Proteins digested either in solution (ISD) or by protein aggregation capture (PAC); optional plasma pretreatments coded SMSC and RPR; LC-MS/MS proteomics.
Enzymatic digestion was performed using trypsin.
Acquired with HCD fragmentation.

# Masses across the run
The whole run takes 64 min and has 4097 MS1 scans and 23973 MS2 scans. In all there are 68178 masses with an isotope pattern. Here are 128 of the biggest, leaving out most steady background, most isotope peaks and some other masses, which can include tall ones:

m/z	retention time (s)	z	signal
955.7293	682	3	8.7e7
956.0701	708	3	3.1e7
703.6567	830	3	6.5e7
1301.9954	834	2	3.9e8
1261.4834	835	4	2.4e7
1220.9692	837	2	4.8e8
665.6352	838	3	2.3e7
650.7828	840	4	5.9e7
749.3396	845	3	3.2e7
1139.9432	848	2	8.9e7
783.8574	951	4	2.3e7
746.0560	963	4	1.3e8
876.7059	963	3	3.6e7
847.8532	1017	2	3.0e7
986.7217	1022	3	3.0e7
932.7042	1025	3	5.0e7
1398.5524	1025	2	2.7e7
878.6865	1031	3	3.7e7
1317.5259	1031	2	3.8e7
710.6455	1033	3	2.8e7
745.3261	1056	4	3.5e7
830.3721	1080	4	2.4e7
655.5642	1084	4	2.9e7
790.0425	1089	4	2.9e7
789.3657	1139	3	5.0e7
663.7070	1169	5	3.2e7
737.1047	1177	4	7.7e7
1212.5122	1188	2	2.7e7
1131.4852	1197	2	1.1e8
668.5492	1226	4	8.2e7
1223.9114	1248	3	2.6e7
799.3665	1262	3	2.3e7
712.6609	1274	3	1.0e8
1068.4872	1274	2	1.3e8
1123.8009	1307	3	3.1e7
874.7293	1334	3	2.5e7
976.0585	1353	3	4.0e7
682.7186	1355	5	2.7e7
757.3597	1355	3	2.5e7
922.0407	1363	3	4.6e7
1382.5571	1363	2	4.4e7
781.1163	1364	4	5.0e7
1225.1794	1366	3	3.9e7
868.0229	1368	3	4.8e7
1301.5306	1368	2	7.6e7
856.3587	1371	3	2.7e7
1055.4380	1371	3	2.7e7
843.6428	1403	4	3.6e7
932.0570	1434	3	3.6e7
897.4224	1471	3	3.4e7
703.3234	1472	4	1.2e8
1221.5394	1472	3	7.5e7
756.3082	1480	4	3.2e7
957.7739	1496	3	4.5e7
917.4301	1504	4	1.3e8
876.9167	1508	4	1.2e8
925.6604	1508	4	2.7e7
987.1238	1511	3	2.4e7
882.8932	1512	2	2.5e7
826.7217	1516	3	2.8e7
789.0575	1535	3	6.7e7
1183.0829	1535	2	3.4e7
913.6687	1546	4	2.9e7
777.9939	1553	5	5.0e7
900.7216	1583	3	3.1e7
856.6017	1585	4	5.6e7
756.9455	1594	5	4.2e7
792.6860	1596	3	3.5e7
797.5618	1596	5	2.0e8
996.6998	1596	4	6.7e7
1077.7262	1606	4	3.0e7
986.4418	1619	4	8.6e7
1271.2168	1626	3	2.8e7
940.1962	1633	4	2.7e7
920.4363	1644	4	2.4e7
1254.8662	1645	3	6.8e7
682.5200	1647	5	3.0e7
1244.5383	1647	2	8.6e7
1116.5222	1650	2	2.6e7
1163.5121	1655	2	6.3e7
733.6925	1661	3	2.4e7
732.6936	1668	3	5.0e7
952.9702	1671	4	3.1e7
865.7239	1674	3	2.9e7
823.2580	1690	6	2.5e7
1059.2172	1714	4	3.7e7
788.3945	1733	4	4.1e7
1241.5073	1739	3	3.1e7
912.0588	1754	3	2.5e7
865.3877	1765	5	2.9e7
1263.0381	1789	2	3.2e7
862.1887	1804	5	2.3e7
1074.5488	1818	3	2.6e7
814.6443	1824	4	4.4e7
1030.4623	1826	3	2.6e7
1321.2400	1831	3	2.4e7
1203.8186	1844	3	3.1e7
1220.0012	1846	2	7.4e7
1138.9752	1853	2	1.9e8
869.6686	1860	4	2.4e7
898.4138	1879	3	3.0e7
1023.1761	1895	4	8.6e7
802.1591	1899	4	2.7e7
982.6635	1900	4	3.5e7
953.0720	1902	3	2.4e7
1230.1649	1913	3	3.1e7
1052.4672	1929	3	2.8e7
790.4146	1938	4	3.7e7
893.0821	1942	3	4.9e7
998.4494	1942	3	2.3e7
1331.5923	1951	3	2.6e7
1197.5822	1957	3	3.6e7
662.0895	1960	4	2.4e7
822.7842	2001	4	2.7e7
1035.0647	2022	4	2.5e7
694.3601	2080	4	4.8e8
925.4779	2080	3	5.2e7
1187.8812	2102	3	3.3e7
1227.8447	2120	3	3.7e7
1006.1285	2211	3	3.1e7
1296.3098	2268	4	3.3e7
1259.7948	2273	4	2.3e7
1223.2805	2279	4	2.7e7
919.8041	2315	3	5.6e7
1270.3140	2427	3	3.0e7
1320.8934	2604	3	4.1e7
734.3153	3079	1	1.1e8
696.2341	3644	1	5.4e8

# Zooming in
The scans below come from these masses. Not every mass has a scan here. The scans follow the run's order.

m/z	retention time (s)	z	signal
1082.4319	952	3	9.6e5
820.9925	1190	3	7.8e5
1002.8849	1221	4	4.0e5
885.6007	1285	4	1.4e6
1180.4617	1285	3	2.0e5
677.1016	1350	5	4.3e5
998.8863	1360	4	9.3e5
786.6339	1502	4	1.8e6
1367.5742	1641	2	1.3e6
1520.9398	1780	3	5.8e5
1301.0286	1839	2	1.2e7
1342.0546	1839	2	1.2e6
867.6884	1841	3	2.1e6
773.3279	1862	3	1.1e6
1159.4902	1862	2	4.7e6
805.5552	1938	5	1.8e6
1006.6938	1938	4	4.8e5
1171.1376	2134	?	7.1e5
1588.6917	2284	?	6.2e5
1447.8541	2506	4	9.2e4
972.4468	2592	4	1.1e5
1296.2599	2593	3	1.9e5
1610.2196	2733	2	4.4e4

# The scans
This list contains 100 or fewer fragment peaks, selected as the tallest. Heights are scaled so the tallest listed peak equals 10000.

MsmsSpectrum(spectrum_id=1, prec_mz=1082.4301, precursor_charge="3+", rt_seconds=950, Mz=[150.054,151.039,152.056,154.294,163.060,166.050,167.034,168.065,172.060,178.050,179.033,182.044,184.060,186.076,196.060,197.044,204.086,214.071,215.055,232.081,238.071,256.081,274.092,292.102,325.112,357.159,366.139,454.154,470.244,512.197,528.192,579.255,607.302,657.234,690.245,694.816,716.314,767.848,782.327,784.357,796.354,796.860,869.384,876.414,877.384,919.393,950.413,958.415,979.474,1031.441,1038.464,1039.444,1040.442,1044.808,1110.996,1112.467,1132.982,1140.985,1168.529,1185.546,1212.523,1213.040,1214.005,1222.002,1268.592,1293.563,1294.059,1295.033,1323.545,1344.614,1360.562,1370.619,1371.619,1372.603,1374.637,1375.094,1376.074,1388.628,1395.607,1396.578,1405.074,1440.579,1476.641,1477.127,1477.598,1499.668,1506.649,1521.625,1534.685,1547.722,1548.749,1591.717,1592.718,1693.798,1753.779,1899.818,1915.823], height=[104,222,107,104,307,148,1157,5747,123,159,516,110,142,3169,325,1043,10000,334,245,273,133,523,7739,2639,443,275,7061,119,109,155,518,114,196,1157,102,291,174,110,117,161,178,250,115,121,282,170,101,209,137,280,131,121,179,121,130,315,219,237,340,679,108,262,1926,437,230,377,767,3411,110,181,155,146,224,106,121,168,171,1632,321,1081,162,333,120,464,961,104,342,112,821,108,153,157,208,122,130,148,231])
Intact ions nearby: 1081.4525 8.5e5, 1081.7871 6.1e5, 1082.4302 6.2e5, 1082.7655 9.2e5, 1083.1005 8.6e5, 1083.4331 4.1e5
Top candidate: C[+57.0215]PVIHGN[+2059.7349]C[+57.0215]TK, probability 90%
Explained peaks: y5 (579.255) | y6 (716.314) | b3 (357.159) | b4 (470.244) | b5 (607.302) | b9 (1039.444) | HexNAc-2H2O oxonium (168.065) | HexNAc-H2O oxonium (186.076) | HexNAc oxonium (204.086) | NeuAc-H2O oxonium (274.092) | NeuAc oxonium (292.102) | HexHexNAc oxonium (366.139) | HexHexNAcFuc oxonium (512.197) | Hex2HexNAc oxonium (528.192) | HexHexNAcNeuAc oxonium (657.234) | Y1²⁺ (694.816) | Y1+Fuc²⁺ (767.848) | Y2²⁺ (796.354) | Y2+Fuc²⁺ (869.384) | Y3²⁺ (877.384) | Y4²⁺ (958.415) | Y0 (1185.546) | Y1 (1388.628) | Y1+Fuc (1534.685) | Y2 (1591.717) | Y4 (1915.823) | Y2²⁺ 13C (796.860) | Y2 13C (1592.718)

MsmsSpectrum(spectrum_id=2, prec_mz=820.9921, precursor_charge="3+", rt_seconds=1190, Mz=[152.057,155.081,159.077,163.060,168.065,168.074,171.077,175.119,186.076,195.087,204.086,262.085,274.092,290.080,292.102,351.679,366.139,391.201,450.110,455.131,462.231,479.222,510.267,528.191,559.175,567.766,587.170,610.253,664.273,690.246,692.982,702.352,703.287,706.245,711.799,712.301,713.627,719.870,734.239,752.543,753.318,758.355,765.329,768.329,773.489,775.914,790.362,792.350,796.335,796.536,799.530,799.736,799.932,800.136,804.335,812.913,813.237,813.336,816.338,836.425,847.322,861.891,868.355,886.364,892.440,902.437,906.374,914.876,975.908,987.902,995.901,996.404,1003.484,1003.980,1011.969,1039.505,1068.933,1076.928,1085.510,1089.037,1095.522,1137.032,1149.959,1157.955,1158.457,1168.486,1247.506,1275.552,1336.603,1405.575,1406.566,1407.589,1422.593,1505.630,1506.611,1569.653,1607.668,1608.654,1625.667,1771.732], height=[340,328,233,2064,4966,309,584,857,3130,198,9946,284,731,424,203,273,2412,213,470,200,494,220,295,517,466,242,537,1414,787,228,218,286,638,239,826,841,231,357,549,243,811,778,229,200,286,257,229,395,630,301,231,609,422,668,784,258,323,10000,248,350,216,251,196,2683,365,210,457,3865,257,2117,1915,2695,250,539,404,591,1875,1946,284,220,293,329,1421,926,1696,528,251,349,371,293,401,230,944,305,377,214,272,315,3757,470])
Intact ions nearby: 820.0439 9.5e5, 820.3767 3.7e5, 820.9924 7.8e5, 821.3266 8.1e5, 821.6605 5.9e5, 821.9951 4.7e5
Top candidate: C[+57.0215]EC[+57.0215]HFLNGTER carrying about 1038 Da of N-glycan of unsettled composition, probability 90%
Explained peaks: y1 (175.119) | y4 (462.231) | y7 (836.425) | b2 (290.080) | b3 (450.110) | b4 (587.170) | b5 (734.239) | b6 (847.322) | a2 (262.085) | a4 (559.175) | a5 (706.245) | HexNAc-2H2O oxonium (168.065) | HexNAc-H2O oxonium (186.076) | HexNAc oxonium (204.086) | HexHexNAc oxonium (366.139) | Hex2HexNAc oxonium (528.191) | Y2³⁺ (610.253) | Y3³⁺ (664.273) | Y0²⁺ (711.799) | Y1²⁺ (813.336) | Y1+Fuc²⁺ (886.364) | Y2²⁺ (914.876) | Y2+Fuc²⁺ (987.902) | Y3²⁺ (995.901) | Y4²⁺ (1076.928) | Y5²⁺ (1157.955) | Y0 (1422.593) | Y1 (1625.667) | Y1+Fuc (1771.732) | int GT (159.077) | Y0²⁺ 13C (712.301) | Y3²⁺ 13C (996.404) | Y5²⁺ 13C (1158.457)

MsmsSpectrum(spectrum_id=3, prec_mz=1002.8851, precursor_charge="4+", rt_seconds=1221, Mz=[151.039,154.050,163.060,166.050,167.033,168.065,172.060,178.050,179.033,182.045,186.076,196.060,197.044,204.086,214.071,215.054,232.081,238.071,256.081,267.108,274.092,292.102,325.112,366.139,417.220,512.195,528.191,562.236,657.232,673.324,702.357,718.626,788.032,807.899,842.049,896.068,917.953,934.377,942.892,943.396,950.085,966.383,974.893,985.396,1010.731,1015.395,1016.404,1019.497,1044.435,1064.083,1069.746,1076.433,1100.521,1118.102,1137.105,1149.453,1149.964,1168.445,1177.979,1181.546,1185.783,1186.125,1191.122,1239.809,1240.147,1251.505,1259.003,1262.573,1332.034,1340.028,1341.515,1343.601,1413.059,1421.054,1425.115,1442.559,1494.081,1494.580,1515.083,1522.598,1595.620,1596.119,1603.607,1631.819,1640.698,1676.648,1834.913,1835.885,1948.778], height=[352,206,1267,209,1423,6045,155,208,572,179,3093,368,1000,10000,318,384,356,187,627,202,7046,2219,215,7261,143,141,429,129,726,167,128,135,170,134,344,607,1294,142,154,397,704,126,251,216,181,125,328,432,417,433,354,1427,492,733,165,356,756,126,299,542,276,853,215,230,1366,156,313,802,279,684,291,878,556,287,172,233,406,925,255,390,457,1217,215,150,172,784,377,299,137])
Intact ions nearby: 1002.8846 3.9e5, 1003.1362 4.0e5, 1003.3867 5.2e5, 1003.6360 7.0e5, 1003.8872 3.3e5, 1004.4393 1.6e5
Top candidate: HEEGHM[+15.9949]LN[+2059.7349]C[+57.0215]TC[+57.0215]FGQGR, probability 90%
Explained peaks: y4 (417.220) | y8 (985.396) | b2 (267.108) | HexNAc-2H2O oxonium (168.065) | HexNAc-H2O oxonium (186.076) | HexNAc oxonium (204.086) | NeuAc-H2O oxonium (274.092) | NeuAc oxonium (292.102) | HexHexNAc oxonium (366.139) | HexHexNAcFuc oxonium (512.195) | Hex2HexNAc oxonium (528.191) | HexHexNAcNeuAc oxonium (657.232) | Y0²⁺ (974.893) | Y1²⁺ (1076.433) | Y1+Fuc²⁺ (1149.453) | Y2²⁺ (1177.979) | Y3²⁺ (1259.003) | Y4²⁺ (1340.028) | Y5²⁺ (1421.054) | Y0 (1948.778) | Y1+Fuc²⁺ 13C (1149.964)

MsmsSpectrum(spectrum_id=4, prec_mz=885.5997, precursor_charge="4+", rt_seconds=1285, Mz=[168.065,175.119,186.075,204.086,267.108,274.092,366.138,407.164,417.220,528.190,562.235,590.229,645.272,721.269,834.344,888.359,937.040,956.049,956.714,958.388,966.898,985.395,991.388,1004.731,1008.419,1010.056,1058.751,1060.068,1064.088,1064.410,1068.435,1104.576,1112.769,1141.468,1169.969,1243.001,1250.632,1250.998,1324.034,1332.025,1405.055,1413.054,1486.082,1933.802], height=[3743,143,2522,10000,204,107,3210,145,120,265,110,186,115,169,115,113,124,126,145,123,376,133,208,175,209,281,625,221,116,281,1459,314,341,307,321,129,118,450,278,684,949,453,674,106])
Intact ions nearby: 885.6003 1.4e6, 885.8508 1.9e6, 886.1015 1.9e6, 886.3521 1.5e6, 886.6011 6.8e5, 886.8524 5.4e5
Top candidate: HEEGHMLN[+1606.5867]C[+57.0215]TC[+57.0215]FGQGR, probability 90%
Explained peaks: y1 (175.119) | y4 (417.220) | y8 (985.395) | b2 (267.108) | b5 (590.229) | b6 (721.269) | a5 (562.235) | HexNAc-2H2O oxonium (168.065) | HexNAc-H2O oxonium (186.075) | HexNAc oxonium (204.086) | HexHexNAc oxonium (366.138) | Hex2HexNAc oxonium (528.190) | Y4³⁺ (888.359) | Y0²⁺ (966.898) | Y1²⁺ (1068.435) | Y1+Fuc²⁺ (1141.468) | Y2²⁺ (1169.969) | Y2+Fuc²⁺ (1243.001) | Y3²⁺ (1250.998) | Y4²⁺ (1332.025) | Y5²⁺ (1413.054)

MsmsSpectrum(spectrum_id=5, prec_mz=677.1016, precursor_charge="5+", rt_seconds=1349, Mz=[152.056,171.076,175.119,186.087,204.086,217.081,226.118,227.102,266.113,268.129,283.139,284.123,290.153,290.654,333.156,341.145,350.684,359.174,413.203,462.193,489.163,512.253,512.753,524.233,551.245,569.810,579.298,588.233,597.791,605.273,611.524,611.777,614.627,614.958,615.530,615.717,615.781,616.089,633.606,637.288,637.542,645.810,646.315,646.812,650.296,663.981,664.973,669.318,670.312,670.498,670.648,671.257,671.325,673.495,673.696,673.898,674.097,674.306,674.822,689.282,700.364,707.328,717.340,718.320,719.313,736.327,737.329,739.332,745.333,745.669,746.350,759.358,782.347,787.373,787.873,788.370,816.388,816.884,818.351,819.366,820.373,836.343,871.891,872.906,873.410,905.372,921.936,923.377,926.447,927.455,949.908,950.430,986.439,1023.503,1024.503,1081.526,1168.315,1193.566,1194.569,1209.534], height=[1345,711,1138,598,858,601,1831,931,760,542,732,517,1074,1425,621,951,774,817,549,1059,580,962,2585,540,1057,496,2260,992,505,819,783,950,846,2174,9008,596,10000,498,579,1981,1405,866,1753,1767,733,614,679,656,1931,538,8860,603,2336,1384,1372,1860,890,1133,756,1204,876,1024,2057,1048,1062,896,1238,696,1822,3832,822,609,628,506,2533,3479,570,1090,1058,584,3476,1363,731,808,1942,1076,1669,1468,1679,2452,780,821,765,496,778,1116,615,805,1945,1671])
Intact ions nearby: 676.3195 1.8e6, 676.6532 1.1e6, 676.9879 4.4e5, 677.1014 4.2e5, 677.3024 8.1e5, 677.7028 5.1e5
Top candidate: M[+15.9949]PEDVTFSPQDETQTANHKPEEHPEENTK, probability 90%
Explained peaks: y6 (717.340) | y6²⁺ (359.174) | y10 (1209.534) | y10²⁺ (605.273) | y11²⁺ (669.318) | y17³⁺ (663.981) | y19³⁺ (745.333) | y21³⁺ (820.373) | b4 (489.163) | b5 (588.233) | b6 (689.282) | b7 (836.343) | b8 (923.377) | b5-CH4SO (524.233) | b8-H2O (905.372) | precursor-H2O⁵⁺ (673.495) | precursor-NH3⁵⁺ (673.696) | precursor-NH3⁵⁺ 13C (673.898) | precursor-NH3⁵⁺ 13C2 (674.097) | y19³⁺ 13C (745.669)

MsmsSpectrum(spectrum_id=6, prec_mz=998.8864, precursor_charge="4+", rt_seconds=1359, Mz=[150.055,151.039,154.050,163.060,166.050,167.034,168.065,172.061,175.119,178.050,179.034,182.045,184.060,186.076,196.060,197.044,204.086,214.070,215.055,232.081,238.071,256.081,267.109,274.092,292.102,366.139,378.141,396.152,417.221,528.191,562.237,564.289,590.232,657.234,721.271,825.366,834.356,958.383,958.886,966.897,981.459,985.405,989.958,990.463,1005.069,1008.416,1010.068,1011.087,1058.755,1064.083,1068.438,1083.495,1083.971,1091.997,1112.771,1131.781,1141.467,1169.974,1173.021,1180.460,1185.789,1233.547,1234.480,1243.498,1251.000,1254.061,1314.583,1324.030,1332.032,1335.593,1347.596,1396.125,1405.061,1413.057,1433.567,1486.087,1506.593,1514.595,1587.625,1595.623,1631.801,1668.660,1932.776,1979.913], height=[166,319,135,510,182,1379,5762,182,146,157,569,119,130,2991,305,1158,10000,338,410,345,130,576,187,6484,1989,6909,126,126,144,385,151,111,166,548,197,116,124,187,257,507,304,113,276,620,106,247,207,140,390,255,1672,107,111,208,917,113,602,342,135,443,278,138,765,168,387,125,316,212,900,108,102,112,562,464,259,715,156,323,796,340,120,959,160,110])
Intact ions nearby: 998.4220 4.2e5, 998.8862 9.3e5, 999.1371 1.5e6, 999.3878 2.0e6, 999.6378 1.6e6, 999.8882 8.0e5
Top candidate: HEEGHMLN[+2059.7349]C[+57.0215]TC[+57.0215]FGQGR, probability 90%
Explained peaks: y1 (175.119) | y4 (417.221) | y5 (564.289) | y7 (825.366) | y8 (985.405) | b2 (267.109) | b3 (396.152) | b5 (590.232) | b6 (721.271) | b7 (834.356) | b3-H2O (378.141) | a5 (562.237) | HexNAc-2H2O oxonium (168.065) | HexNAc-H2O oxonium (186.076) | HexNAc oxonium (204.086) | NeuAc-H2O oxonium (274.092) | NeuAc oxonium (292.102) | HexHexNAc oxonium (366.139) | Hex2HexNAc oxonium (528.191) | HexHexNAcNeuAc oxonium (657.234) | Y0²⁺ (966.897) | Y1²⁺ (1068.438) | Y1+Fuc²⁺ (1141.467) | Y2²⁺ (1169.974) | Y3²⁺ (1251.000) | Y4²⁺ (1332.032) | Y5²⁺ (1413.057) | Y0 (1932.776)

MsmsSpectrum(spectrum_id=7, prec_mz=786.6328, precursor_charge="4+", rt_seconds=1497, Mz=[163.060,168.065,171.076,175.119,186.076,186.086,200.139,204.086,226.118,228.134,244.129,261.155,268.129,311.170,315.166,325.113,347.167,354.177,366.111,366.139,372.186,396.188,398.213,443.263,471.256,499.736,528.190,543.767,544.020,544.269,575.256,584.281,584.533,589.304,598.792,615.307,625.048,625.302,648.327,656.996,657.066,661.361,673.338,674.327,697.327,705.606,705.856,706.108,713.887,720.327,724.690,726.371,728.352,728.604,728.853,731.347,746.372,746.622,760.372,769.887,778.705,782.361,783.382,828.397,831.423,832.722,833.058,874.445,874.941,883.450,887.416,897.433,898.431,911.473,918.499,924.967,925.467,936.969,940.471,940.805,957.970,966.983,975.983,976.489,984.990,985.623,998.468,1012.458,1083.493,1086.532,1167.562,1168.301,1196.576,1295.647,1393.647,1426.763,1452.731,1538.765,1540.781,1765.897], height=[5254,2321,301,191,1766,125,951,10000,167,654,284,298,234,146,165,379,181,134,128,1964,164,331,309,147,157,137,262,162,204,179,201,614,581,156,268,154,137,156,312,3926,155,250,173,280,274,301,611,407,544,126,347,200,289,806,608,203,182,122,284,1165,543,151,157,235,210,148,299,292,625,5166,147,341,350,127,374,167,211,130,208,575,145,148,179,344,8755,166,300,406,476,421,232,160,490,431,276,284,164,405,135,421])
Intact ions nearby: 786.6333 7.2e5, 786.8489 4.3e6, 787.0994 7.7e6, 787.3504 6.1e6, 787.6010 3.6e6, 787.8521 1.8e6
Top candidate: YFVSLFEDKTDLFQDVKWSDFGFPGR, probability 60%
Explained peaks: y1 (175.119) | y10 (1196.576) | y10²⁺ (598.792) | y11 (1295.647) | y11²⁺ (648.327) | y12²⁺ (705.856) | y13 (1538.765) | y13²⁺ (769.887) | y12-NH3 (1393.647) | y12-NH3²⁺ (697.327)

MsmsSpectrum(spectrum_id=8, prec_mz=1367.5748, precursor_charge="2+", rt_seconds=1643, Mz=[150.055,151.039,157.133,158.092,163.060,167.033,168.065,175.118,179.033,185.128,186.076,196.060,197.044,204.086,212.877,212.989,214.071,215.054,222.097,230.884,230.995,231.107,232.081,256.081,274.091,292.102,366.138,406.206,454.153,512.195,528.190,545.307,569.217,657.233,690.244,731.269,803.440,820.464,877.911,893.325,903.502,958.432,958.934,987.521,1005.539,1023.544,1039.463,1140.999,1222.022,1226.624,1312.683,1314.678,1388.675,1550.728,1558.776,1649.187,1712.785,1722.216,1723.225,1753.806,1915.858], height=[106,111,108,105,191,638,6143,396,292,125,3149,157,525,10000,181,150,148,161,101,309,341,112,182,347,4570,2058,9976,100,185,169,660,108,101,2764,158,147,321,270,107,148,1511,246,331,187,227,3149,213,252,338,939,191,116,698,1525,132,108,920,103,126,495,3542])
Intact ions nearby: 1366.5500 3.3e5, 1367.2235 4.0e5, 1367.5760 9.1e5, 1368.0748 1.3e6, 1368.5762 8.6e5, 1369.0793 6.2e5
Top candidate: ALVNFTR, glycosylated (about 1914 Da of glycan, composition uncertain), probability 90%
Explained peaks: y1 (175.118) | b2 (185.128) | b5 (545.307) | y1-NH3 (158.092) | y3-NH3 (406.206) | a2 (157.133) | HexNAc-2H2O oxonium (168.065) | HexNAc-H2O oxonium (186.076) | HexNAc oxonium (204.086) | NeuAc-H2O oxonium (274.091) | NeuAc oxonium (292.102) | HexHexNAc oxonium (366.138) | Hex2HexNAc oxonium (528.190) | HexHexNAcNeuAc oxonium (657.233) | Y0 (820.464) | Y1 (1023.544) | Y2 (1226.624) | Y3 (1388.675) | Y4 (1550.728) | Y5 (1712.785)

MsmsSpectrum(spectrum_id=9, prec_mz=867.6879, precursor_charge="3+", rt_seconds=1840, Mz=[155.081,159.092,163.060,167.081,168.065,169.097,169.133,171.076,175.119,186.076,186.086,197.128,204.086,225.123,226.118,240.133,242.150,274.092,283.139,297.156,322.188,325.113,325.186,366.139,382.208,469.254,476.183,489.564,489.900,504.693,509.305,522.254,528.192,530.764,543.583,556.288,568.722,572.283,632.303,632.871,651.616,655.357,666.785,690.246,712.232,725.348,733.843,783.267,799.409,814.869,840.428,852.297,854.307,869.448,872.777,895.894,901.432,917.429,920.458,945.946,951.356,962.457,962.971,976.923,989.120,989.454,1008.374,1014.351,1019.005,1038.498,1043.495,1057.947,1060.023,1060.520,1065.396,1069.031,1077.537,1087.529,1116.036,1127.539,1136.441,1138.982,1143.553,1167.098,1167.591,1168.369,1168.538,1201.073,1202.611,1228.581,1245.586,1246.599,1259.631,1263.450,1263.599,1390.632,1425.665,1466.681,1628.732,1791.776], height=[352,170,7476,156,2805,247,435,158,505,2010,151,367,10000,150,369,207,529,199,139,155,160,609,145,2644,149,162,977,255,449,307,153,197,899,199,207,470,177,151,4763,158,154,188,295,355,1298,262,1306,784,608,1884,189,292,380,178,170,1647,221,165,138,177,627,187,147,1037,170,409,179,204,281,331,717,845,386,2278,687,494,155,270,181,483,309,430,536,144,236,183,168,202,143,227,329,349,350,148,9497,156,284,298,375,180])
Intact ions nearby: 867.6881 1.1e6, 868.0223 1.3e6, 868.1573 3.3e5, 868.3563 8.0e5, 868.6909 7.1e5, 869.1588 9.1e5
Top candidate: FN[+1540.5285]GSVSFFR, probability 90%
Explained peaks: y1 (175.119) | y2 (322.188) | y3 (469.254) | y4 (556.288) | y5 (655.357) | y7 (799.409) | HexNAc-2H2O oxonium (168.065) | HexNAc-H2O oxonium (186.076) | HexNAc oxonium (204.086) | HexHexNAc oxonium (366.139) | Y2³⁺ (489.564) | Hex2HexNAc oxonium (528.192) | Y0²⁺ (530.764) | Y3³⁺ (543.583) | Y1²⁺ (632.303) | Y5³⁺ (651.616) | Y2²⁺ (733.843) | Y3²⁺ (814.869) | Y4²⁺ (895.894) | Y5²⁺ (976.923) | Y0 (1060.520) | Y1 (1263.599) | Y2 (1466.681) | Y3 (1628.732) | Y2³⁺ 13C (489.900)

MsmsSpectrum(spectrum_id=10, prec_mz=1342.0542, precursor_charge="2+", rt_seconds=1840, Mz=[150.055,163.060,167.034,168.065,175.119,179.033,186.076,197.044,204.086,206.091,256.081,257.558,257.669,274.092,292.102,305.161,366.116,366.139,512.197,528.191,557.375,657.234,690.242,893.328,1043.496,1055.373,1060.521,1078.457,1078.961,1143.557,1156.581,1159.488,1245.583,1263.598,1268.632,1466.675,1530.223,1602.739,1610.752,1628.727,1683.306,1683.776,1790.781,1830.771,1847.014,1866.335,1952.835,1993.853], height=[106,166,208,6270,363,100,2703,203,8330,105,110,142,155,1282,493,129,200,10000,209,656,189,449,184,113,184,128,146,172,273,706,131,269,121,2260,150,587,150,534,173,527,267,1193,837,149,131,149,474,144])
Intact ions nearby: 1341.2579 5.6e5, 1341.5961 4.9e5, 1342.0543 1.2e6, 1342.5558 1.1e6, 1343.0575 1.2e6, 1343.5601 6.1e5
Top candidate: no reliable match

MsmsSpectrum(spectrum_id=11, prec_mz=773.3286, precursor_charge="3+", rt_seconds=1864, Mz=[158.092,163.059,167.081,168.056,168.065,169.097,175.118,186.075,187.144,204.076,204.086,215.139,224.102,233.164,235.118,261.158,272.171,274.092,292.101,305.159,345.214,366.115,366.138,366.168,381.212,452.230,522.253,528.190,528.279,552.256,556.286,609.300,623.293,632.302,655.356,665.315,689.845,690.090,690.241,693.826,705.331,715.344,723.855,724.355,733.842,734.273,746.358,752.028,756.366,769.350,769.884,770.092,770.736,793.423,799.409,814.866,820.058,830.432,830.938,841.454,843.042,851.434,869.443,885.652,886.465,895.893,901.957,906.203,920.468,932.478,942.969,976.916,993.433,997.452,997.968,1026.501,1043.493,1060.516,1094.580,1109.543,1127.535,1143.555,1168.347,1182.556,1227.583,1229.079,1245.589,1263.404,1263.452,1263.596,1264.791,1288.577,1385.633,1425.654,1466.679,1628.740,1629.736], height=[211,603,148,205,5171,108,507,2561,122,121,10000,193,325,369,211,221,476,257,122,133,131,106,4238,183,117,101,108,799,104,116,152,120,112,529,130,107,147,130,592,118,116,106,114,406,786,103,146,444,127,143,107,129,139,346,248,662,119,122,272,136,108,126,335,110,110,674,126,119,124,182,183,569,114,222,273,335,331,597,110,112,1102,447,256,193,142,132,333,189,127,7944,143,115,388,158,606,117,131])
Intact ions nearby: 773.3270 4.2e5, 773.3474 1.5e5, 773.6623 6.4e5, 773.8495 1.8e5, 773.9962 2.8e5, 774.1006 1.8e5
Top candidate: FNGSVSFFR with an N-glycan of about 1257 Da, composition not settled, probability 90%
Explained peaks: y1 (175.118) | y4 (556.286) | y5 (655.356) | y7 (799.409) | y1-NH3 (158.092) | y2-NH3 (305.159) | y3-NH3 (452.230) | HexNAc-2H2O oxonium (168.065) | HexNAc-H2O oxonium (186.075) | HexNAc oxonium (204.086) | HexHexNAc oxonium (366.138) | Hex2HexNAc oxonium (528.190) | Y1²⁺ (632.302) | Y2²⁺ (733.842) | Y3²⁺ (814.866) | Y4²⁺ (895.893) | Y5²⁺ (976.916) | Y0 (1060.516) | Y1 (1263.596) | Y2 (1466.679) | Y3 (1628.740) | Y3 13C (1629.736)

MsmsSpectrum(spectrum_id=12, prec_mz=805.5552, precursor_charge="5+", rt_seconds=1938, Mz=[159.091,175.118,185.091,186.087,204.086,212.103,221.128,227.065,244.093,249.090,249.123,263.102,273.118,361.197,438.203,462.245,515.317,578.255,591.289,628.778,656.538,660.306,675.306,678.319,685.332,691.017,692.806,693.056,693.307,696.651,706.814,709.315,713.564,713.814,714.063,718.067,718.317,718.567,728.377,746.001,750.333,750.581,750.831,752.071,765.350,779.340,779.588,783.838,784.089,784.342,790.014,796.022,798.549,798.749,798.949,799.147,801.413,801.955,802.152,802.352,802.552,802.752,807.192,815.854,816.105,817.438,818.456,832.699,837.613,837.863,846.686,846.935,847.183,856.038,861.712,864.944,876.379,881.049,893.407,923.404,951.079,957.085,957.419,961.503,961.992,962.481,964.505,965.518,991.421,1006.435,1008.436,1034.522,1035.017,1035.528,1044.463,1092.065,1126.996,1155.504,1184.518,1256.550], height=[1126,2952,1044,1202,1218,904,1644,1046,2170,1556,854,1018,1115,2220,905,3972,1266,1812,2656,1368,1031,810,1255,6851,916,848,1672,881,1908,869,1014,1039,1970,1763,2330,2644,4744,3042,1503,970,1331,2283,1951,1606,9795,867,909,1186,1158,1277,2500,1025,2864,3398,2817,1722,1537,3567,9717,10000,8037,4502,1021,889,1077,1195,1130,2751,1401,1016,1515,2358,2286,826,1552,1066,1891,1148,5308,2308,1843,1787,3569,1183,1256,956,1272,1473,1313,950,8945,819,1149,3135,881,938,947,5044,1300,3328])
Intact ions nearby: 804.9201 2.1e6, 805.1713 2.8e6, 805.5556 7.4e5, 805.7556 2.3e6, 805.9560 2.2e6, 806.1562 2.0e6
Top candidate: M[+15.9949]TVSHLWFDNHIHTADTTEDQSGQTFDQSSETWR, probability 99%
Explained peaks: y1 (175.118) | y2 (361.197) | y3 (462.245) | y4 (591.289) | y5 (678.319) | y6 (765.350) | y7 (893.407) | y8 (1008.436) | y9 (1155.504) | y9²⁺ (578.255) | y10 (1256.550) | y10²⁺ (628.778) | b2 (249.090) | b6 (685.332) | b11²⁺ (692.806) | b19²⁺ (1126.996) | b20²⁺ (1184.518) | b20³⁺ (790.014) | b21³⁺ (832.699) | b22³⁺ (861.712) | b24³⁺ (923.404) | b25³⁺ (957.085) | y5-H2O (660.306) | y7-NH3 (876.379) | y7-H2O²⁺ (438.203) | b2-CH4SO (185.091) | precursor-H2O⁵⁺ (801.955) | precursor-NH3⁵⁺ (802.152) | int GQ (186.087) | int TF-CO (221.128) | int DQ (244.093) | int TF (249.123) | int FD (263.102) | int QSG (273.118) | W immonium (159.091) | b11²⁺ 13C (693.307) | precursor-NH3⁵⁺ 13C (802.352) | precursor-NH3⁵⁺ 13C2 (802.552) | precursor-NH3⁵⁺ 13C3 (802.752) | b25³⁺ 13C (957.419)

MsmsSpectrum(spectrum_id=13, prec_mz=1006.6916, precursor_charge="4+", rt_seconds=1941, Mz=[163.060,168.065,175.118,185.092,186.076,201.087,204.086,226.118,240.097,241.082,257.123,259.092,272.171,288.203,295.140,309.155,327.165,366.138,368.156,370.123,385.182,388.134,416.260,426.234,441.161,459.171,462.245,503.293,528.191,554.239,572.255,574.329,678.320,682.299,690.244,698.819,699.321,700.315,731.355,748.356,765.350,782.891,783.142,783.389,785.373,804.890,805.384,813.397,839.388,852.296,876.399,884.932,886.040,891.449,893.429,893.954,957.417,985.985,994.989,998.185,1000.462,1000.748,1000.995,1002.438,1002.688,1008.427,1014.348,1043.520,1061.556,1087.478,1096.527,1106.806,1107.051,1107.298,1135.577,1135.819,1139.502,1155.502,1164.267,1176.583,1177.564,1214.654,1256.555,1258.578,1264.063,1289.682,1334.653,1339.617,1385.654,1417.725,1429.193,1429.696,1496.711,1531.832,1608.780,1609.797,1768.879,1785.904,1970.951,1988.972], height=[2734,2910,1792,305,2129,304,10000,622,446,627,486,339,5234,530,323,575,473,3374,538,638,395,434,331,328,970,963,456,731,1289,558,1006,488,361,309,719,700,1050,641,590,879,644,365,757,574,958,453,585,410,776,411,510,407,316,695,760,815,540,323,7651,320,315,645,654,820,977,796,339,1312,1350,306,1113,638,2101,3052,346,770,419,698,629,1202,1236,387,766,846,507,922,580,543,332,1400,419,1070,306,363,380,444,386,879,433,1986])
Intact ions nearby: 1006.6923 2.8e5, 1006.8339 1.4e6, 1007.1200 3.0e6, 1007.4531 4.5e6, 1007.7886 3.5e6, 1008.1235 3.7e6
The same neutral mass as scan 12, at another charge and at about the same time. Recurring here: that scan's y1, y3, y5, y6, y8, y9 and y10.
Top candidate: M[+15.9949]TVSHLWFDNHIHTADTTEDQSGQTFDQSSETWR, probability 90%
Explained peaks: y1 (175.118) | y3 (462.245) | y5 (678.320) | y6 (765.350) | y8 (1008.427) | y9 (1155.502) | y10 (1256.555) | b5 (572.255) | b2-CH4SO (185.092) | b5-H2O (554.239) | b8-H2O (1000.462) | precursor-NH3⁴⁺ (1002.438) | precursor-NH3⁴⁺ 13C (1002.688)

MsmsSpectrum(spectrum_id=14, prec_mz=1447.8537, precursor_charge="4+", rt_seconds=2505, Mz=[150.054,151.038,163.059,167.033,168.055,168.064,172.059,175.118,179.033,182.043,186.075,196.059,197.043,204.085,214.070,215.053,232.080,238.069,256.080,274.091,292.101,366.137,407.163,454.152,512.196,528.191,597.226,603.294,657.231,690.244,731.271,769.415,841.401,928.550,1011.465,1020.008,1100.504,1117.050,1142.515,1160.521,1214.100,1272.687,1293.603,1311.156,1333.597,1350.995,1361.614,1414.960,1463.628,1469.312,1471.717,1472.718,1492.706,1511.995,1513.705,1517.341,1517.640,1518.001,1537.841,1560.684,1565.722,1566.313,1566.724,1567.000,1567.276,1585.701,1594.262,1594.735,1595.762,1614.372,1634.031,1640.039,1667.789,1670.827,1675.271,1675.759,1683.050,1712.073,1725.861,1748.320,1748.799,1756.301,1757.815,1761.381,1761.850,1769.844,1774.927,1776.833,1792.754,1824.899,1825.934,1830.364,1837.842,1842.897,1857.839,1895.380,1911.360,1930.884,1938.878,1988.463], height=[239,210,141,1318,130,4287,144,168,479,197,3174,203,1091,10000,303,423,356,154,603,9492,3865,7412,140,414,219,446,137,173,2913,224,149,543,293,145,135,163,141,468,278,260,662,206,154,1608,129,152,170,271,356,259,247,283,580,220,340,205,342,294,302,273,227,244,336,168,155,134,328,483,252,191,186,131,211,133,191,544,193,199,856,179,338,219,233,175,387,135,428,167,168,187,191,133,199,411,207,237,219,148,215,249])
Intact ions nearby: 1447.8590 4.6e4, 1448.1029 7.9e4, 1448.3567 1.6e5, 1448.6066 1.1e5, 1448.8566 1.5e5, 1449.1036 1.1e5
Top candidate: none found

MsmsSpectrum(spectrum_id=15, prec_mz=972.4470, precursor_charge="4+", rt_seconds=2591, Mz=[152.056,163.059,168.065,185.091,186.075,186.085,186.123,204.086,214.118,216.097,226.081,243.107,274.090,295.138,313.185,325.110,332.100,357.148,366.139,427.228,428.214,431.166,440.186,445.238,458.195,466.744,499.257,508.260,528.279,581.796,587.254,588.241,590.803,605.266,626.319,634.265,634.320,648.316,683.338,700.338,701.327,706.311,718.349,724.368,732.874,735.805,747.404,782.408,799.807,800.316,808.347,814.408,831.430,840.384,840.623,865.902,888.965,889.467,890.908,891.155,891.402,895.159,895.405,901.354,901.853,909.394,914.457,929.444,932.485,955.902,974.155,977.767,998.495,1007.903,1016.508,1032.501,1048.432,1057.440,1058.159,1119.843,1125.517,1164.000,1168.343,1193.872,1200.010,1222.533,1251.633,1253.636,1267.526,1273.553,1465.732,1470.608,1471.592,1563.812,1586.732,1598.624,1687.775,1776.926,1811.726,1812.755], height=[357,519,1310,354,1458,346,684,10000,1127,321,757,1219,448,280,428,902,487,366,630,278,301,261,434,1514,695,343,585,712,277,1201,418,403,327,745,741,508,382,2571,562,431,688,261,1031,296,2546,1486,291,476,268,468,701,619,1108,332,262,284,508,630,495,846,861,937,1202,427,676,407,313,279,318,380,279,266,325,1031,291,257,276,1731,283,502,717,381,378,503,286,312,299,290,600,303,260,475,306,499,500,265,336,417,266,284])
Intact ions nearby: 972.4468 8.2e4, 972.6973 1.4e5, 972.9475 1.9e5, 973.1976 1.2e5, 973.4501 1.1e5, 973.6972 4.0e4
Top candidate: NQNTFLLTTFANVVNVC[+57.0215]GNPNMTC[+57.0215]PSNK with an N-glycan of about 730 Da, composition not settled, taking the precursor as the M+1 isotope peak, probability 90%
Explained peaks: y4 (445.238) | y6 (706.311) | b2 (243.107) | b3 (357.148) | b4 (458.195) | b5 (605.266) | b6 (718.349) | b7 (831.430) | b8 (932.485) | b11 (1251.633) | b14 (1563.812) | b16 (1776.926) | y4-H2O (427.228) | y4-NH3 (428.214) | y4-H2O²⁺ (214.118) | b2-NH3 (226.081) | b4-H2O (440.186) | b5-H2O (587.254) | b5-NH3 (588.241) | b6-H2O (700.338) | b6-NH3 (701.327) | b7-NH3 (814.408) | b8-H2O (914.457) | b9-NH3 (1016.508) | HexNAc-2H2O oxonium (168.065) | HexNAc-H2O oxonium (186.075) | HexNAc oxonium (204.086) | HexHexNAc oxonium (366.139) | Y1⁴⁺ (840.384) | Y2⁴⁺ (891.155) | int PS (185.091) | int AN (186.085) | int NT (216.097) | int NVV (313.185) | int C[+57.0215]GN (332.100) | int NVC[+57.0215]G (431.166) | Y2⁴⁺ 13C (891.402)

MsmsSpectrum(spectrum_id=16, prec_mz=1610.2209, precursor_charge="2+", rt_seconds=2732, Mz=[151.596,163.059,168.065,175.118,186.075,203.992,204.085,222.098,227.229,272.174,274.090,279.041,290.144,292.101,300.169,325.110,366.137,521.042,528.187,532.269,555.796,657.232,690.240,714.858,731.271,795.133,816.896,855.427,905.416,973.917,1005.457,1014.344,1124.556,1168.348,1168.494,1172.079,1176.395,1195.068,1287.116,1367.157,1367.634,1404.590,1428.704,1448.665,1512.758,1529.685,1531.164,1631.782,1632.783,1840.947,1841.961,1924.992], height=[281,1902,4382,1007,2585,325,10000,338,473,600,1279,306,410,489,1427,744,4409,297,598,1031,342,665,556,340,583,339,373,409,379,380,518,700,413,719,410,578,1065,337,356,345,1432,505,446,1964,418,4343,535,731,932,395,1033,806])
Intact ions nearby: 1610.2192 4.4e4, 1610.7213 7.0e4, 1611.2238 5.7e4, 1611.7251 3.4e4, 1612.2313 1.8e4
Top candidate: unidentified

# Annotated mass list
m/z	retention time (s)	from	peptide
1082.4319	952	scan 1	C[+57.0215]PVIHGN[+2059.7349]C[+57.0215]TK
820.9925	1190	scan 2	C[+57.0215]EC[+57.0215]HFLNGTER with an N-glycan of about 1038 Da, composition not settled
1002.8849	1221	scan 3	HEEGHM[+15.9949]LN[+2059.7349]C[+57.0215]TC[+57.0215]FGQGR
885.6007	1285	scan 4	HEEGHMLN[+1606.5867]C[+57.0215]TC[+57.0215]FGQGR
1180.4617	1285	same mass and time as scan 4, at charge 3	HEEGHMLN[+1606.5867]C[+57.0215]TC[+57.0215]FGQGR
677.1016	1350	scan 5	M[+15.9949]PEDVTFSPQDETQTANHKPEEHPEENTK
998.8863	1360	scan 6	HEEGHMLN[+2059.7349]C[+57.0215]TC[+57.0215]FGQGR
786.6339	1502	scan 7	YFVSLFEDKTDLFQDVKWSDFGFPGR (uncertain)
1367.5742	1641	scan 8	ALVNFTR with an N-glycan of about 1914 Da, composition not settled
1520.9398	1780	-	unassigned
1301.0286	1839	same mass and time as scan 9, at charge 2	FN[+1540.5285]GSVSFFR
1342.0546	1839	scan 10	unassigned
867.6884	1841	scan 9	FN[+1540.5285]GSVSFFR
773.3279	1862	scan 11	FNGSVSFFR with an N-glycan of about 1257 Da, composition not settled
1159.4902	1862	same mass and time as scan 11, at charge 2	FNGSVSFFR with an N-glycan of about 1257 Da, composition not settled
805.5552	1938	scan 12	M[+15.9949]TVSHLWFDNHIHTADTTEDQSGQTFDQSSETWR
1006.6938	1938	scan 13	M[+15.9949]TVSHLWFDNHIHTADTTEDQSGQTFDQSSETWR
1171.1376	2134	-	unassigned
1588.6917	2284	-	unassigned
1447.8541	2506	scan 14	unassigned
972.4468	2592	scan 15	NQNTFLLTTFANVVNVC[+57.0215]GNPNMTC[+57.0215]PSNK, glycosylated (about 730 Da of glycan, composition uncertain), taking the precursor as the M+1 isotope peak
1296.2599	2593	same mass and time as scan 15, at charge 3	NQNTFLLTTFANVVNVC[+57.0215]GNPNMTC[+57.0215]PSNK plus an N-glycan near 730 Da; its composition is open, taking the precursor as the M+1 isotope peak
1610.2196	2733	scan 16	unassigned